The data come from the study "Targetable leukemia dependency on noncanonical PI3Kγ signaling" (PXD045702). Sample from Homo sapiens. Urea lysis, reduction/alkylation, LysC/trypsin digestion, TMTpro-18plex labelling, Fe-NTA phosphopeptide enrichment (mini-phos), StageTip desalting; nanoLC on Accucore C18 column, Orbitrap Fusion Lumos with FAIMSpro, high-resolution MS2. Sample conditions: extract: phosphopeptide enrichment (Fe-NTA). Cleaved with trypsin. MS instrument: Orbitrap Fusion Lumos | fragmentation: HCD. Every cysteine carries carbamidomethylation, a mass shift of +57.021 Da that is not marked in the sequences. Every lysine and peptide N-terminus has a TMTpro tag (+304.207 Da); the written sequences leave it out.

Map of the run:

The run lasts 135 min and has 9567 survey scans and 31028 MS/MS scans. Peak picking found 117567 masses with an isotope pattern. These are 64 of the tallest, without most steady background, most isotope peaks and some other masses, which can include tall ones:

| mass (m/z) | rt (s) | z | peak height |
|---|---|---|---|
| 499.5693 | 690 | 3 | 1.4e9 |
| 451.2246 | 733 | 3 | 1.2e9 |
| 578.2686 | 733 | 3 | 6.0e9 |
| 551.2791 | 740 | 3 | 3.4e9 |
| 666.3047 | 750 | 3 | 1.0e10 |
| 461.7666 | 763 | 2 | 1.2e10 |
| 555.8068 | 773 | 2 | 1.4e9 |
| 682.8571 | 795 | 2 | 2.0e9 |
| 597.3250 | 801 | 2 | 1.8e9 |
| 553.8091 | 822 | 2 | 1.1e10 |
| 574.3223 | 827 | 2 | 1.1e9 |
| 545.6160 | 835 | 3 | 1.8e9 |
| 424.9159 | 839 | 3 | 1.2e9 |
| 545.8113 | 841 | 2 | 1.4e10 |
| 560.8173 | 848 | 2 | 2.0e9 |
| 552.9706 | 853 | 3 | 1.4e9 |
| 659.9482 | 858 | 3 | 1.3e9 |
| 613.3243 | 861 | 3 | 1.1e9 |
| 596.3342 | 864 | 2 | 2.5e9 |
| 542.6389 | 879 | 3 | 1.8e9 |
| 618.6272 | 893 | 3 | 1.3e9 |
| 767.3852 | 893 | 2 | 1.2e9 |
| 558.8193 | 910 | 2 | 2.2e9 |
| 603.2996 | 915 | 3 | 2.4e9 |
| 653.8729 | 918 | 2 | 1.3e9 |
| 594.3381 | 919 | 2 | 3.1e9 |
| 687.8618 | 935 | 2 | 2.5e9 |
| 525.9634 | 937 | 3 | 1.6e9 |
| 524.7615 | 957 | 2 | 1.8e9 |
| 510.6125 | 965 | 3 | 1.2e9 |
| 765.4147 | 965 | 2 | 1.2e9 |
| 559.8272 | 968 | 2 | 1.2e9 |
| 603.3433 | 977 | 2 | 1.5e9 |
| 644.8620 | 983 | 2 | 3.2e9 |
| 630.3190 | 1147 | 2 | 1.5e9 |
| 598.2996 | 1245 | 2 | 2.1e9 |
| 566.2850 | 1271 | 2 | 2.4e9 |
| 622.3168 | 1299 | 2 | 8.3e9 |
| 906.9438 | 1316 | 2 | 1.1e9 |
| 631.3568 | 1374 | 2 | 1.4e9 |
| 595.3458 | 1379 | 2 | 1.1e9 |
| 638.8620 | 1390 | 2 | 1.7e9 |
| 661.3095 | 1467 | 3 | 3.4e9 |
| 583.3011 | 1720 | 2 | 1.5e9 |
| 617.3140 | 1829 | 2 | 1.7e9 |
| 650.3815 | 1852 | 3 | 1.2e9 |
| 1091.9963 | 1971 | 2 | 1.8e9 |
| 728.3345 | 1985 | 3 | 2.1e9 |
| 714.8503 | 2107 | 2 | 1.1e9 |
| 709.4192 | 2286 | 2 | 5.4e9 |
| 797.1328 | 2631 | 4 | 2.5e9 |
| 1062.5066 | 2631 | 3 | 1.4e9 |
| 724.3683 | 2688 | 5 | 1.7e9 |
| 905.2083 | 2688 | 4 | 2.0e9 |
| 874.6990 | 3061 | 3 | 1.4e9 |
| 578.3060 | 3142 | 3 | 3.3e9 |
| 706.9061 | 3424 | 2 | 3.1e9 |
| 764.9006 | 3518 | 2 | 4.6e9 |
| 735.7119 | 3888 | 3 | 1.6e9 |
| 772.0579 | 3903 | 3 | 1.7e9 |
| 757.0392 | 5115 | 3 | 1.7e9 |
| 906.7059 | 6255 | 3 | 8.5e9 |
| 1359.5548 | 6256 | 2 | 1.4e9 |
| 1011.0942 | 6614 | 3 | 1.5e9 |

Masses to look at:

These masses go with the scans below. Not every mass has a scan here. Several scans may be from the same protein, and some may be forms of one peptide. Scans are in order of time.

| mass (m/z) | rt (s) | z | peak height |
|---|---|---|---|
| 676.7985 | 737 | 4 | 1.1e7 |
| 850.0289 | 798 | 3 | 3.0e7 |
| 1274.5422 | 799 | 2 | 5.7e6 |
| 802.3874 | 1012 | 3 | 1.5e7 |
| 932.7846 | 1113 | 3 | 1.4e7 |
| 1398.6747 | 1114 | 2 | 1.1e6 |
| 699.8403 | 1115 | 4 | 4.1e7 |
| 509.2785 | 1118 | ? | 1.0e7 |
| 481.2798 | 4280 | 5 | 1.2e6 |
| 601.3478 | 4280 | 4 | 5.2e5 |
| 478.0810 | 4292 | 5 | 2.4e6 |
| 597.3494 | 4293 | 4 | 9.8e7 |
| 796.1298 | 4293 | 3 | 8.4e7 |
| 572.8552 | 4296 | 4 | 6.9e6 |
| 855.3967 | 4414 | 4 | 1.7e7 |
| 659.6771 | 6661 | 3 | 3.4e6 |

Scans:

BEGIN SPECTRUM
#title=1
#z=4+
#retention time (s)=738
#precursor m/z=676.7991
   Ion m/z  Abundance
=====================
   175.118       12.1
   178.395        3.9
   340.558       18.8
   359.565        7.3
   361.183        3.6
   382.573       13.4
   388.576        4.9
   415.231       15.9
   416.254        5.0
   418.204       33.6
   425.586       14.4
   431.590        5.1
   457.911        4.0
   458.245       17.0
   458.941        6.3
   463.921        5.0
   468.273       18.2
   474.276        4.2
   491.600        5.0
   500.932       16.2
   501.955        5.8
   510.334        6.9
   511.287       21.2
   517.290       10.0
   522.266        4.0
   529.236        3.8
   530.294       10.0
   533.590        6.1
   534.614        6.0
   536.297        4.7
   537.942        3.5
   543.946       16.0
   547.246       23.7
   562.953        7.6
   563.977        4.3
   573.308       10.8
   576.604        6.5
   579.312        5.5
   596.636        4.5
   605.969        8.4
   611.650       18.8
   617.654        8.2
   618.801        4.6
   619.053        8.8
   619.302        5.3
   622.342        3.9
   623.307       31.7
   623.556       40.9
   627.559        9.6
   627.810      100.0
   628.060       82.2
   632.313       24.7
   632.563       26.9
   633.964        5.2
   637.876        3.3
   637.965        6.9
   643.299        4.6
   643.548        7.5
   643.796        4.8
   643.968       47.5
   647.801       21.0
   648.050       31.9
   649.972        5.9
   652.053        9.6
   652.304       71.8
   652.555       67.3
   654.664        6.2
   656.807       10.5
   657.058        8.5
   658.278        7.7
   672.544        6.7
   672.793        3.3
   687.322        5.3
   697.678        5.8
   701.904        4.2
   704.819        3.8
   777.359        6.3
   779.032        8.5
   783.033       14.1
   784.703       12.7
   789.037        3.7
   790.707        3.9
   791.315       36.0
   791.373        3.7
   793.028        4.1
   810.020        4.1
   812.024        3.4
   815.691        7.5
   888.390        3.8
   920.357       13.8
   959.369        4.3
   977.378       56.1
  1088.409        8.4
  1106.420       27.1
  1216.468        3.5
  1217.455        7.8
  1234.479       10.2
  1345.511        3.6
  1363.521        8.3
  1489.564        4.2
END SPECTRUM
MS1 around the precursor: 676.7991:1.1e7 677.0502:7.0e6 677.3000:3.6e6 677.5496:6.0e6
Likeliest peptide: RKGS[+79.9663]GS[+79.9663]EQEGEDEEGGER [almost certain]
Interpreted peaks: y1 175.12; y3 361.18; y4 418.20; b4-H3PO4++ 510.33; y5-H2O 529.24; b8+++ 533.59; y5 547.25; b9+++ 576.60; b6-H3PO4++ 622.34; precursor-H3PO4++++ 652.30; precursor-H3PO4++++ isotope 652.56; y6-H2O 658.28; precursor-NH3++++ 672.54; precursor-NH3++++ isotope 672.79; y7 791.32; b8-NH3++ 791.37; y8 920.36; y9-H2O 959.37; y9 977.38; y10-H2O 1088.41; y10 1106.42; y11-H2O 1216.47; y11-NH3 1217.46; y11 1234.48; y12-H2O 1345.51; y12 1363.52; y14-H3PO4 1489.56

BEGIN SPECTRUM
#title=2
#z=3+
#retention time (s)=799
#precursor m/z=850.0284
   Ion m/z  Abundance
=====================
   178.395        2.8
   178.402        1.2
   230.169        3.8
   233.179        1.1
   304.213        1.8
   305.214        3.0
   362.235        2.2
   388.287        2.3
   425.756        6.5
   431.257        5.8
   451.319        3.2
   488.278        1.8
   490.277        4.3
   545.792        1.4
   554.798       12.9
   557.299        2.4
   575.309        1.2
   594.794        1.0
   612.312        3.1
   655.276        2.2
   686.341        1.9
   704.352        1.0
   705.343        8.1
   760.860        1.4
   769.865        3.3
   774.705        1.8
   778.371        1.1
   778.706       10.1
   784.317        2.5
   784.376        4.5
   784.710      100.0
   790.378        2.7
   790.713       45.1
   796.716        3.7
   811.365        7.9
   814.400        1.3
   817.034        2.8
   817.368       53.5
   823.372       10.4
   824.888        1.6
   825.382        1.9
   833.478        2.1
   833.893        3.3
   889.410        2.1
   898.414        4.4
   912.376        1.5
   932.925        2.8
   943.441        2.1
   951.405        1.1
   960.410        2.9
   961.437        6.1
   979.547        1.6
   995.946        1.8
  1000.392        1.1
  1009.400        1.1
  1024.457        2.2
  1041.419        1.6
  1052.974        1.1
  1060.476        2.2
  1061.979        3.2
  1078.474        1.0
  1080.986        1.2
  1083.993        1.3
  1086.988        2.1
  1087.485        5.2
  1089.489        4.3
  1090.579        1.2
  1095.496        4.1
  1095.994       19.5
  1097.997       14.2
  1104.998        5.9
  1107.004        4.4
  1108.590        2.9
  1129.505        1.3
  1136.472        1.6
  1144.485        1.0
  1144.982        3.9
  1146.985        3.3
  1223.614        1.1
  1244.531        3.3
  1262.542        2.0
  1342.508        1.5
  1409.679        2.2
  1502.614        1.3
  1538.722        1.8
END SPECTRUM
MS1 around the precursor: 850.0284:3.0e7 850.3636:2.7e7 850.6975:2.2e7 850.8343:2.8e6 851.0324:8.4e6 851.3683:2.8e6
Likeliest peptide: GS[+79.9663]GS[+79.9663]EQEGEDEEGGERK [almost certain]
Interpreted peaks: y2++ 304.21; intact tag 305.21; b1 362.24; y5++ 425.76; b2-H3PO4 431.26; y1 451.32; b3-H3PO4 488.28; y6++ 490.28; y7-H2O++ 545.79; y7++ 554.80; y8++ 612.31; b4-H3PO4 655.28; y10++ 705.34; y11-H2O++ 760.86; y11++ 769.87; b5-H3PO4 784.32; precursor-H3PO4+++ 817.37; y12-H2O++ 824.89; y12-NH3++ 825.38; y5-NH3 833.48; y12++ 833.89; y13-H2O++ 889.41; y13++ 898.41; b6-H3PO4 912.38; y14-H3PO4++ 932.93; y15-H3PO4++ 961.44; y6 979.55; b16-H3PO4++ 1000.39; b7-H3PO4 1041.42; y7-H2O 1090.58; y7 1108.59; y8 1223.61; b10-H3PO4 1342.51; y10 1409.68; y11 1538.72

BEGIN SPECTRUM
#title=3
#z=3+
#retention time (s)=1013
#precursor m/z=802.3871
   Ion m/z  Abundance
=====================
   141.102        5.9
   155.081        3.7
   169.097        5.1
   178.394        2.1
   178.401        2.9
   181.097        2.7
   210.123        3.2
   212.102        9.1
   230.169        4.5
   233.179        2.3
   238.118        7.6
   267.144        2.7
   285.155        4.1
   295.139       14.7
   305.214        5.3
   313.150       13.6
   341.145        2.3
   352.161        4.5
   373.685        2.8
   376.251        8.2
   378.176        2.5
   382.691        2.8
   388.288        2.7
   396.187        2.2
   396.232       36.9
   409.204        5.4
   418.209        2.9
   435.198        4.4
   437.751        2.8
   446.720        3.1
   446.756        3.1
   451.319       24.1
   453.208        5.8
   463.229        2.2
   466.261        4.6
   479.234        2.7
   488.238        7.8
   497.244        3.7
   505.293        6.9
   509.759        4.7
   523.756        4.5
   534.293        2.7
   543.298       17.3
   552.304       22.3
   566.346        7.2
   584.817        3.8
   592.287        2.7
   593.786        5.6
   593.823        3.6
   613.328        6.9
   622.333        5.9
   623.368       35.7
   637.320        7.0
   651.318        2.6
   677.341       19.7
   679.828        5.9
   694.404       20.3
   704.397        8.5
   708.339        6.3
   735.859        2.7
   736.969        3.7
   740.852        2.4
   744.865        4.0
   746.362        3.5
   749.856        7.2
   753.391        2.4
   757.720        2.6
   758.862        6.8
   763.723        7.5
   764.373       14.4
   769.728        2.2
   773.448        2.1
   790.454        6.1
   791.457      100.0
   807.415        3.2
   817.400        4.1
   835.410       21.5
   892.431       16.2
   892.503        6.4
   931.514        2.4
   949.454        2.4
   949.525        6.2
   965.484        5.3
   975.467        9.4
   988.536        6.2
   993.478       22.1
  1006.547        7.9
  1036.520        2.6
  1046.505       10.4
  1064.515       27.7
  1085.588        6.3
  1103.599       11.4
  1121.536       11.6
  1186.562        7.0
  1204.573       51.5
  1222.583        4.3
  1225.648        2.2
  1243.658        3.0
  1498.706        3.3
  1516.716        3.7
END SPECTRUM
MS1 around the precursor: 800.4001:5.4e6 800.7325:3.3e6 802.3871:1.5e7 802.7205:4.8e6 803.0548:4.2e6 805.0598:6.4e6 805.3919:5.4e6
Likeliest peptide: AEGDSAGTAGT[+79.9663]PGGTPAGDK [almost certain]
Interpreted peaks: PA-CO internal 141.10; PG internal 155.08; PA internal 169.10; PGG internal 212.10; intact tag 305.21; PGGT internal 313.15; PAGD internal 341.15; b1 376.25; y5++ 396.23; y6-H2O++ 437.75; y6++ 446.76; y1 451.32; y7-H2O++ 466.26; b2 505.29; y9-H2O++ 543.30; y9++ 552.30; y2 566.35; y10-H3PO4++ 593.82; y11-H3PO4++ 622.33; y3 623.37; b4 677.34; y4 694.40; b5-H2O 746.36; b5 764.37; precursor-H3PO4+++ 769.73; y5-H2O 773.45; y5 791.46; a6 807.42; b6-H2O 817.40; b6 835.41; b7 892.43; y6 892.50; y7-H2O 931.51; y7 949.53; a8 965.48; b8-H2O 975.47; y8-H2O 988.54; b8 993.48; y8 1006.55; a9 1036.52; b9-H2O 1046.51; b9 1064.52; y9-H2O 1085.59; y9 1103.60; b10 1121.54; b11-H3PO4 1204.57; y11-H3PO4 1243.66; b15-H3PO4 1516.72

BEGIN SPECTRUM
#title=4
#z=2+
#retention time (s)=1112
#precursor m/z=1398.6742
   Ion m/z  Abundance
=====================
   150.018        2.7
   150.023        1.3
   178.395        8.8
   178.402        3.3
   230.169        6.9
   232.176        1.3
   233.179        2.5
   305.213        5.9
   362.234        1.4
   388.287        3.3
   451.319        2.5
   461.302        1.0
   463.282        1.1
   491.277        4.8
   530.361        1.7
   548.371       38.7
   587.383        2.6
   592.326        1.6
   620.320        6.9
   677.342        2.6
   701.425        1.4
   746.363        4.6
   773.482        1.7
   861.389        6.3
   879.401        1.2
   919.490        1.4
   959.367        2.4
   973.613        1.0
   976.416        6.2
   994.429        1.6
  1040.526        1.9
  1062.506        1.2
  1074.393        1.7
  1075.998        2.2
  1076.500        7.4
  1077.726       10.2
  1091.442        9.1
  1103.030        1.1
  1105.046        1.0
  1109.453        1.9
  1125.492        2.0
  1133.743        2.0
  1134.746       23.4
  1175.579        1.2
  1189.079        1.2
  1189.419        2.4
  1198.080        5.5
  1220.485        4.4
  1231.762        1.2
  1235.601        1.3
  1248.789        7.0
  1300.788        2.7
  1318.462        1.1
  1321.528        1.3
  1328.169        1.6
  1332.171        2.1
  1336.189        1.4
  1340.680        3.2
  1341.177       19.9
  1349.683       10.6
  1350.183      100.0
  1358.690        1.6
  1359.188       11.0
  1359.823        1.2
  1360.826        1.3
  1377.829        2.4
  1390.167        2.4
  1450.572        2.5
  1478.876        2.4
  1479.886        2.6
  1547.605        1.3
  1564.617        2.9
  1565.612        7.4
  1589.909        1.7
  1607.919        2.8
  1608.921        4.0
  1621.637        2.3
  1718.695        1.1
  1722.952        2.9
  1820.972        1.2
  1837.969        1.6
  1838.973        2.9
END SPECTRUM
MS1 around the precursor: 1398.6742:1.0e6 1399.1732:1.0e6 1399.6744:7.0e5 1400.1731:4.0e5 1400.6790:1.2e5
Likeliest peptide: GEEGS[+79.9663]DDDETENGPKPK [almost certain]
Interpreted peaks: intact tag 305.21; b1 362.23; y1 451.32; a2 463.28; b2 491.28; y2-H2O 530.36; y2 548.37; GPK internal 587.38; a3 592.33; b3 620.32; b4 677.34; NGPK internal 701.43; b5-H3PO4 746.36; b6-H3PO4 861.39; y11++ 919.49; b6 959.37; b7-H3PO4 976.42; b7 1074.39; b15-H3PO4++ 1076.00; y4 1077.73; b8-H3PO4 1091.44; y5 1134.75; b8 1189.42; b9-H3PO4 1220.49; y6-NH3 1231.76; y6 1248.79; b9 1318.46; b10-H3PO4 1321.53; precursor-H3PO4++ 1349.68; y7-H2O 1359.82; y7-H2O isotope 1360.83; y7 1377.83; precursor-NH3++ 1390.17; b11-H3PO4 1450.57; y8 1478.88; y8 isotope 1479.89; b12-H3PO4 1564.62; y9-H2O 1589.91; y9 1607.92; y9 isotope 1608.92; b13-H3PO4 1621.64; b14-H3PO4 1718.70; y10 1722.95; y11 1837.97; y11 isotope 1838.97

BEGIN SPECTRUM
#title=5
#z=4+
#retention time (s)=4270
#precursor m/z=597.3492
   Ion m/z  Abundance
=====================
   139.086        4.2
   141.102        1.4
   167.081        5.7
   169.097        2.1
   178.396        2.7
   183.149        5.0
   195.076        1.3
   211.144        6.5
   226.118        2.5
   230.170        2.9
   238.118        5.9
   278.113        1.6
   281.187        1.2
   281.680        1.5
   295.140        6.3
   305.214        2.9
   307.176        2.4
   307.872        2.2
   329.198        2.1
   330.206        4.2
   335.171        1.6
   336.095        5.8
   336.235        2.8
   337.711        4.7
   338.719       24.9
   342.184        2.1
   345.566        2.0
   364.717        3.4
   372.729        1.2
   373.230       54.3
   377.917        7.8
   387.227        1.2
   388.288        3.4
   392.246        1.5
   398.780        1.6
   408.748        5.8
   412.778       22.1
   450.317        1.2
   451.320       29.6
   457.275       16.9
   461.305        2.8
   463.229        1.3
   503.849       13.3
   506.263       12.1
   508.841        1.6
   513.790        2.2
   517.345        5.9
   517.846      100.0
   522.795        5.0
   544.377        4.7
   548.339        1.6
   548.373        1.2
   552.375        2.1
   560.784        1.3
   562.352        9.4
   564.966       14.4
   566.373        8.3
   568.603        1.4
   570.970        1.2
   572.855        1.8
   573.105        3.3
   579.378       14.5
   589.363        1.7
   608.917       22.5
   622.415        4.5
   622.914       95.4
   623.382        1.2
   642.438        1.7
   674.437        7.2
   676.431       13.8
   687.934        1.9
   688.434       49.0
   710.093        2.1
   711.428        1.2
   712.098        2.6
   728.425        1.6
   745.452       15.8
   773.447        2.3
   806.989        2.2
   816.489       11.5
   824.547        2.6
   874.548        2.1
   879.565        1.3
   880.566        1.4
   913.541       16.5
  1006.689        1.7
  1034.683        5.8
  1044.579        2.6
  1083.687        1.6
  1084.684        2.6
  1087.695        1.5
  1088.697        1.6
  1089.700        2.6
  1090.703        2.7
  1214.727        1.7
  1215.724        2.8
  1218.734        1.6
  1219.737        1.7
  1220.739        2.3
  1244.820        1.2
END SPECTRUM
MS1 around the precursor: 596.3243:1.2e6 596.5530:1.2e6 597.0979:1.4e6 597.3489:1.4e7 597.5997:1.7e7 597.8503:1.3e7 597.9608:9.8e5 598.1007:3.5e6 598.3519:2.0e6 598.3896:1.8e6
Likeliest peptide: SKPIPIMPAS[+79.9663]PQK [almost certain]
Interpreted peaks: PA-CO internal 141.10; PA internal 169.10; PI-CO internal 183.15; PI internal 211.14; PQ internal 226.12; y2-NH3++ 281.68; intact tag 305.21; y3-NH3++ 330.21; PAS[+79.9663] internal 336.10; y3++ 338.72; PIM internal 342.18; y4-H3PO4++ 373.23; b1 392.25; y5-H3PO4++ 408.75; b2++ 412.78; y1 451.32; y6-H3PO4++ 457.28; b3++ 461.31; y6++ 506.26; b4-H2O++ 508.84; b4++ 517.85; y7-H3PO4++ 522.80; y2-NH3 562.35; b5++ 566.37; precursor-H3PO4++++ 572.86; precursor-H3PO4++++ isotope 573.11; y2 579.38; b6++ 622.91; y3 676.43; b7++ 688.43; y4-H3PO4 745.45; b10-H3PO4++ 806.99; y5-H3PO4 816.49; b2 824.55; y6-H3PO4 913.54; a4 1006.69; b4 1034.68; y7-H3PO4 1044.58; b6 1244.82

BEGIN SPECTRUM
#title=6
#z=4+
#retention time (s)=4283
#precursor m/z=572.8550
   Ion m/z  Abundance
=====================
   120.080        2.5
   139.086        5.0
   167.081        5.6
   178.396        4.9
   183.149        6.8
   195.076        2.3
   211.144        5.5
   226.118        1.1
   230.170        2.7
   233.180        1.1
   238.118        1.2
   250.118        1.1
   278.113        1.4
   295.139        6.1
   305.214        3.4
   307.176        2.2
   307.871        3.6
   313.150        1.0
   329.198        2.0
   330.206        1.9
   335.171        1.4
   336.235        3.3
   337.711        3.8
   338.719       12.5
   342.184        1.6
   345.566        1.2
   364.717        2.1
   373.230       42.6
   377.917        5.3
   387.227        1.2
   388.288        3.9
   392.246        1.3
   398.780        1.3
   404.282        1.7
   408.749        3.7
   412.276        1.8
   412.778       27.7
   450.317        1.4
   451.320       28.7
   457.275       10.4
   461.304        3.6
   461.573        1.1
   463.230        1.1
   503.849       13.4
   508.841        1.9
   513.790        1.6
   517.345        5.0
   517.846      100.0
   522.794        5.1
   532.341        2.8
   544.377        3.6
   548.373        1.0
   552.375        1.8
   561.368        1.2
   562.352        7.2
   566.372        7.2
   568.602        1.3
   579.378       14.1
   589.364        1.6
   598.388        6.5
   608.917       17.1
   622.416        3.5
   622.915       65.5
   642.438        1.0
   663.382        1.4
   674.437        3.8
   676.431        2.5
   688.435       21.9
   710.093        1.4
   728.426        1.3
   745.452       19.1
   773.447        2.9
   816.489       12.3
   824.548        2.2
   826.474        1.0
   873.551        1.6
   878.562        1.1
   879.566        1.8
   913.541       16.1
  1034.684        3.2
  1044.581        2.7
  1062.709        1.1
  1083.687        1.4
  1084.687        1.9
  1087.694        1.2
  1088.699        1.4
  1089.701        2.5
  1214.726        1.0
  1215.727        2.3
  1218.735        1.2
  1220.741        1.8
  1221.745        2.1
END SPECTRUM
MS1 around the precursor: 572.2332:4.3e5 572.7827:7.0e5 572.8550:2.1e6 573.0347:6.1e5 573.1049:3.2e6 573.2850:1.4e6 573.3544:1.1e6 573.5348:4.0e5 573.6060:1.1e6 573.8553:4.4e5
Relative to scan 5, this peptide measures about 97.98 Da lighter. The peaks in common include scan 5's b4++, b5++, b6++, b7++, y1, y2, y3 and y3++. Shifted by that mass, divided by the ion's charge: scan 5's y6++ to 457.28.
Likeliest peptide: SKPIPIMPAS[-18.0106]PQK [highly likely]
Interpreted peaks: S[-18.0106]P-CO internal 139.09; S[-18.0106]P internal 167.08; PI-CO internal 183.15; PI internal 211.14; PQ internal 226.12; PAS[-18.0106] internal 238.12; S[-18.0106]PQ internal 295.14; intact tag 305.21; y3-NH3++ 330.21; PAS[-18.0106]P internal 335.17; y3++ 338.72; PIM internal 342.18; y4-NH3++ 364.72; y4++ 373.23; b1 392.25; y5++ 408.75; b2++ 412.78; y1 451.32; y6++ 457.28; b3++ 461.30; PAS[-18.0106]PQ internal 463.23; b4-H2O++ 508.84; y7-H2O++ 513.79; b4++ 517.85; y7++ 522.79; y2-H2O 561.37; y2-NH3 562.35; b5++ 566.37; precursor-NH3++++ 568.60; y2 579.38; b6++ 622.92; y3 676.43; b7++ 688.44; y4-NH3 728.43; y4 745.45; y5 816.49; b2 824.55; y6 913.54; b4 1034.68; y7 1044.58

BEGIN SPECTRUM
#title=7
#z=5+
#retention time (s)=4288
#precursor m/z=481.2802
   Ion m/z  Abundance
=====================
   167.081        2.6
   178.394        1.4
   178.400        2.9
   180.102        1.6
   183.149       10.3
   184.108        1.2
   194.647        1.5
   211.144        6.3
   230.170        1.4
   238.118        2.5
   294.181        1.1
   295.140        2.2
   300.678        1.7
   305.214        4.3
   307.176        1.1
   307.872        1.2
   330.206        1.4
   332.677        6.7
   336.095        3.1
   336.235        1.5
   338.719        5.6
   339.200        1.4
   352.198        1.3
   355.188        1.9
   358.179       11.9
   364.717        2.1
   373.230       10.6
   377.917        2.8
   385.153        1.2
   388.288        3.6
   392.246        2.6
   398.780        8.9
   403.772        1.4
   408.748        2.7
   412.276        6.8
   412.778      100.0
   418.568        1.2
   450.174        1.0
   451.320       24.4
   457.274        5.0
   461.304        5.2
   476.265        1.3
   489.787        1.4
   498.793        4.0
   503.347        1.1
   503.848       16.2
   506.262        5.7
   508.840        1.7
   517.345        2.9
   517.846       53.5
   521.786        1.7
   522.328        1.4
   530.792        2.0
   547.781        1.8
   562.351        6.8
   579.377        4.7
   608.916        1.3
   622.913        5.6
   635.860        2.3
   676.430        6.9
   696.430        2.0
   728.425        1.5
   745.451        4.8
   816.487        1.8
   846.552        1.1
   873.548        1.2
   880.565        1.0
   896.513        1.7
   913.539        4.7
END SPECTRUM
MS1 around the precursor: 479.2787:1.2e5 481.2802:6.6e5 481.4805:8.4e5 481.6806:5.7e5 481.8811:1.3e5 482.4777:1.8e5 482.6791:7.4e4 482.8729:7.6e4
Relative to scan 5, this peptide measures about 16.00 Da heavier. The peaks in common include scan 5's b3++, b4++, b6++, y1, y2, y3, y3++ and y6++. Shifted by that mass, divided by the ion's charge: scan 5's b7++ to 696.43.
Likeliest peptide: SKPIPIM[+15.9949]PAS[+79.9663]PQK [almost certain]
Interpreted peaks: PI-CO internal 183.15; PI internal 211.14; intact tag 305.21; y3-NH3++ 330.21; PAS[+79.9663] internal 336.10; y3++ 338.72; PIM[+15.9949] internal 358.18; y4-H3PO4++ 373.23; b1 392.25; b2-H2O++ 403.77; y5-H3PO4++ 408.75; b2++ 412.78; y1 451.32; y6-H3PO4++ 457.27; b3++ 461.30; y6++ 506.26; b4-H2O++ 508.84; b4++ 517.85; y7-H3PO4++ 530.79; y2-NH3 562.35; y2 579.38; b6++ 622.91; y9-H3PO4++ 635.86; y3 676.43; b7++ 696.43; y4-H3PO4 745.45; y5-H3PO4 816.49; y6-H3PO4 913.54

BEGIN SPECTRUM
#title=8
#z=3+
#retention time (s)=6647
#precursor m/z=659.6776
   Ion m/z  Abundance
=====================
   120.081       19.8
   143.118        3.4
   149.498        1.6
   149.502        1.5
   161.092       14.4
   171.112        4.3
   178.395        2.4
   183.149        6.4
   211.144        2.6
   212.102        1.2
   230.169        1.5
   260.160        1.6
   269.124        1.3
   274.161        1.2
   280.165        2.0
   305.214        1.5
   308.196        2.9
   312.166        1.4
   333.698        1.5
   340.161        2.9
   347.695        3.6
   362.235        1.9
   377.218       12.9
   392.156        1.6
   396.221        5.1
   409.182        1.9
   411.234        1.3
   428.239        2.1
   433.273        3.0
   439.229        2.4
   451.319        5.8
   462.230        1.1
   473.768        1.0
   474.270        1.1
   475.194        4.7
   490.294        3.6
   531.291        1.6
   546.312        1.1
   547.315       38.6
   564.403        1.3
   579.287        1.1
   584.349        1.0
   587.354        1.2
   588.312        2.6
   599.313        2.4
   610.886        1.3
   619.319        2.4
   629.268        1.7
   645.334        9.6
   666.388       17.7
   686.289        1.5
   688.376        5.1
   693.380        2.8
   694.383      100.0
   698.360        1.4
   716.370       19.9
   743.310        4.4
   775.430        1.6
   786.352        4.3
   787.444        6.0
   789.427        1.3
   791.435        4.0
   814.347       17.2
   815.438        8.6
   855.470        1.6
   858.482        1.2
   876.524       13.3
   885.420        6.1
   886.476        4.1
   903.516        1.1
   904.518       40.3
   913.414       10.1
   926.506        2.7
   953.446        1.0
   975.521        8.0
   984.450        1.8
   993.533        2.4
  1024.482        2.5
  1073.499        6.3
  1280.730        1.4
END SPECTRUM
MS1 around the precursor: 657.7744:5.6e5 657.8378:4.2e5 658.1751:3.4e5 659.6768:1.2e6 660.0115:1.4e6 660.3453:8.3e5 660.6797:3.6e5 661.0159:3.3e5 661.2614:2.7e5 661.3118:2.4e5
Likeliest peptide: GAGGFPLPPLS[+79.9663]PGGGAVAA [almost certain]
Interpreted peaks: Imm-F 120.08; AV-CO internal 143.12; y2 161.09; AV internal 171.11; PL-CO internal 183.15; PL internal 211.14; PGG internal 212.10; y3 260.16; PGGG internal 269.12; intact tag 305.21; PLP internal 308.20; PGGGA internal 340.16; b1 362.24; b2 433.27; PGGGAV internal 439.23; PPLS[+79.9663] internal 475.19; b3 490.29; b4 547.32; y8 599.31; PPLS[+79.9663]PG internal 629.27; a5 666.39; b5 694.38; b6 791.44; a7 876.52; b7 904.52; y12-H3PO4 975.52; y12 1073.50; b11-H3PO4 1280.73

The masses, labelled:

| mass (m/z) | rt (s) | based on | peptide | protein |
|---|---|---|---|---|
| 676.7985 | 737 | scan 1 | RKGS[+79.9663]GS[+79.9663]EQEGEDEEGGER | CTR9 |
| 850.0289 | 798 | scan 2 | GS[+79.9663]GS[+79.9663]EQEGEDEEGGERK | CTR9 |
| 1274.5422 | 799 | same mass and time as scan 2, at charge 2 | GS[+79.9663]GS[+79.9663]EQEGEDEEGGERK | CTR9 |
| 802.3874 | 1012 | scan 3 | AEGDSAGTAGT[+79.9663]PGGTPAGDK | SMARCD2 |
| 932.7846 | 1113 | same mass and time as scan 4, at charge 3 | GEEGS[+79.9663]DDDETENGPKPK | CTR9 |
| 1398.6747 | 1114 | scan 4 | GEEGS[+79.9663]DDDETENGPKPK | CTR9 |
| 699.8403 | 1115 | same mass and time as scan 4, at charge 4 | GEEGS[+79.9663]DDDETENGPKPK | CTR9 |
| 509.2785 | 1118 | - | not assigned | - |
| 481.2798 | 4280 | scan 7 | SKPIPIM[+15.9949]PAS[+79.9663]PQK | DNM1L |
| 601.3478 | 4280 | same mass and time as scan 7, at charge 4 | SKPIPIM[+15.9949]PAS[+79.9663]PQK | DNM1L |
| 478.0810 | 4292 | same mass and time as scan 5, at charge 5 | SKPIPIMPAS[+79.9663]PQK | DNM1L |
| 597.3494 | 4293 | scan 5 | SKPIPIMPAS[+79.9663]PQK | DNM1L |
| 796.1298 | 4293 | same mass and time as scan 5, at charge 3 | SKPIPIMPAS[+79.9663]PQK | DNM1L |
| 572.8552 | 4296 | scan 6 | SKPIPIMPAS[-18.0106]PQK | DNM1L |
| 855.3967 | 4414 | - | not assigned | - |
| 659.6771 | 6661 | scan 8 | GAGGFPLPPLS[+79.9663]PGGGAVAA | SMARCD2 |

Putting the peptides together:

- Scans 1, 2 and 4: 3 peptides of RNA polymerase-associated protein CTR9 homolog (CTR9, Q6PD62). These scans cover residues 938-956 and 966-982 of its 1173 residues.
- Scans 3 and 8: 2 peptides of SWI/SNF-related matrix-associated actin-dependent regulator of chromatin subfamily D member 2 (SMARCD2, Q92925). These scans cover residues 5-23 and 207-226 of its 531 residues.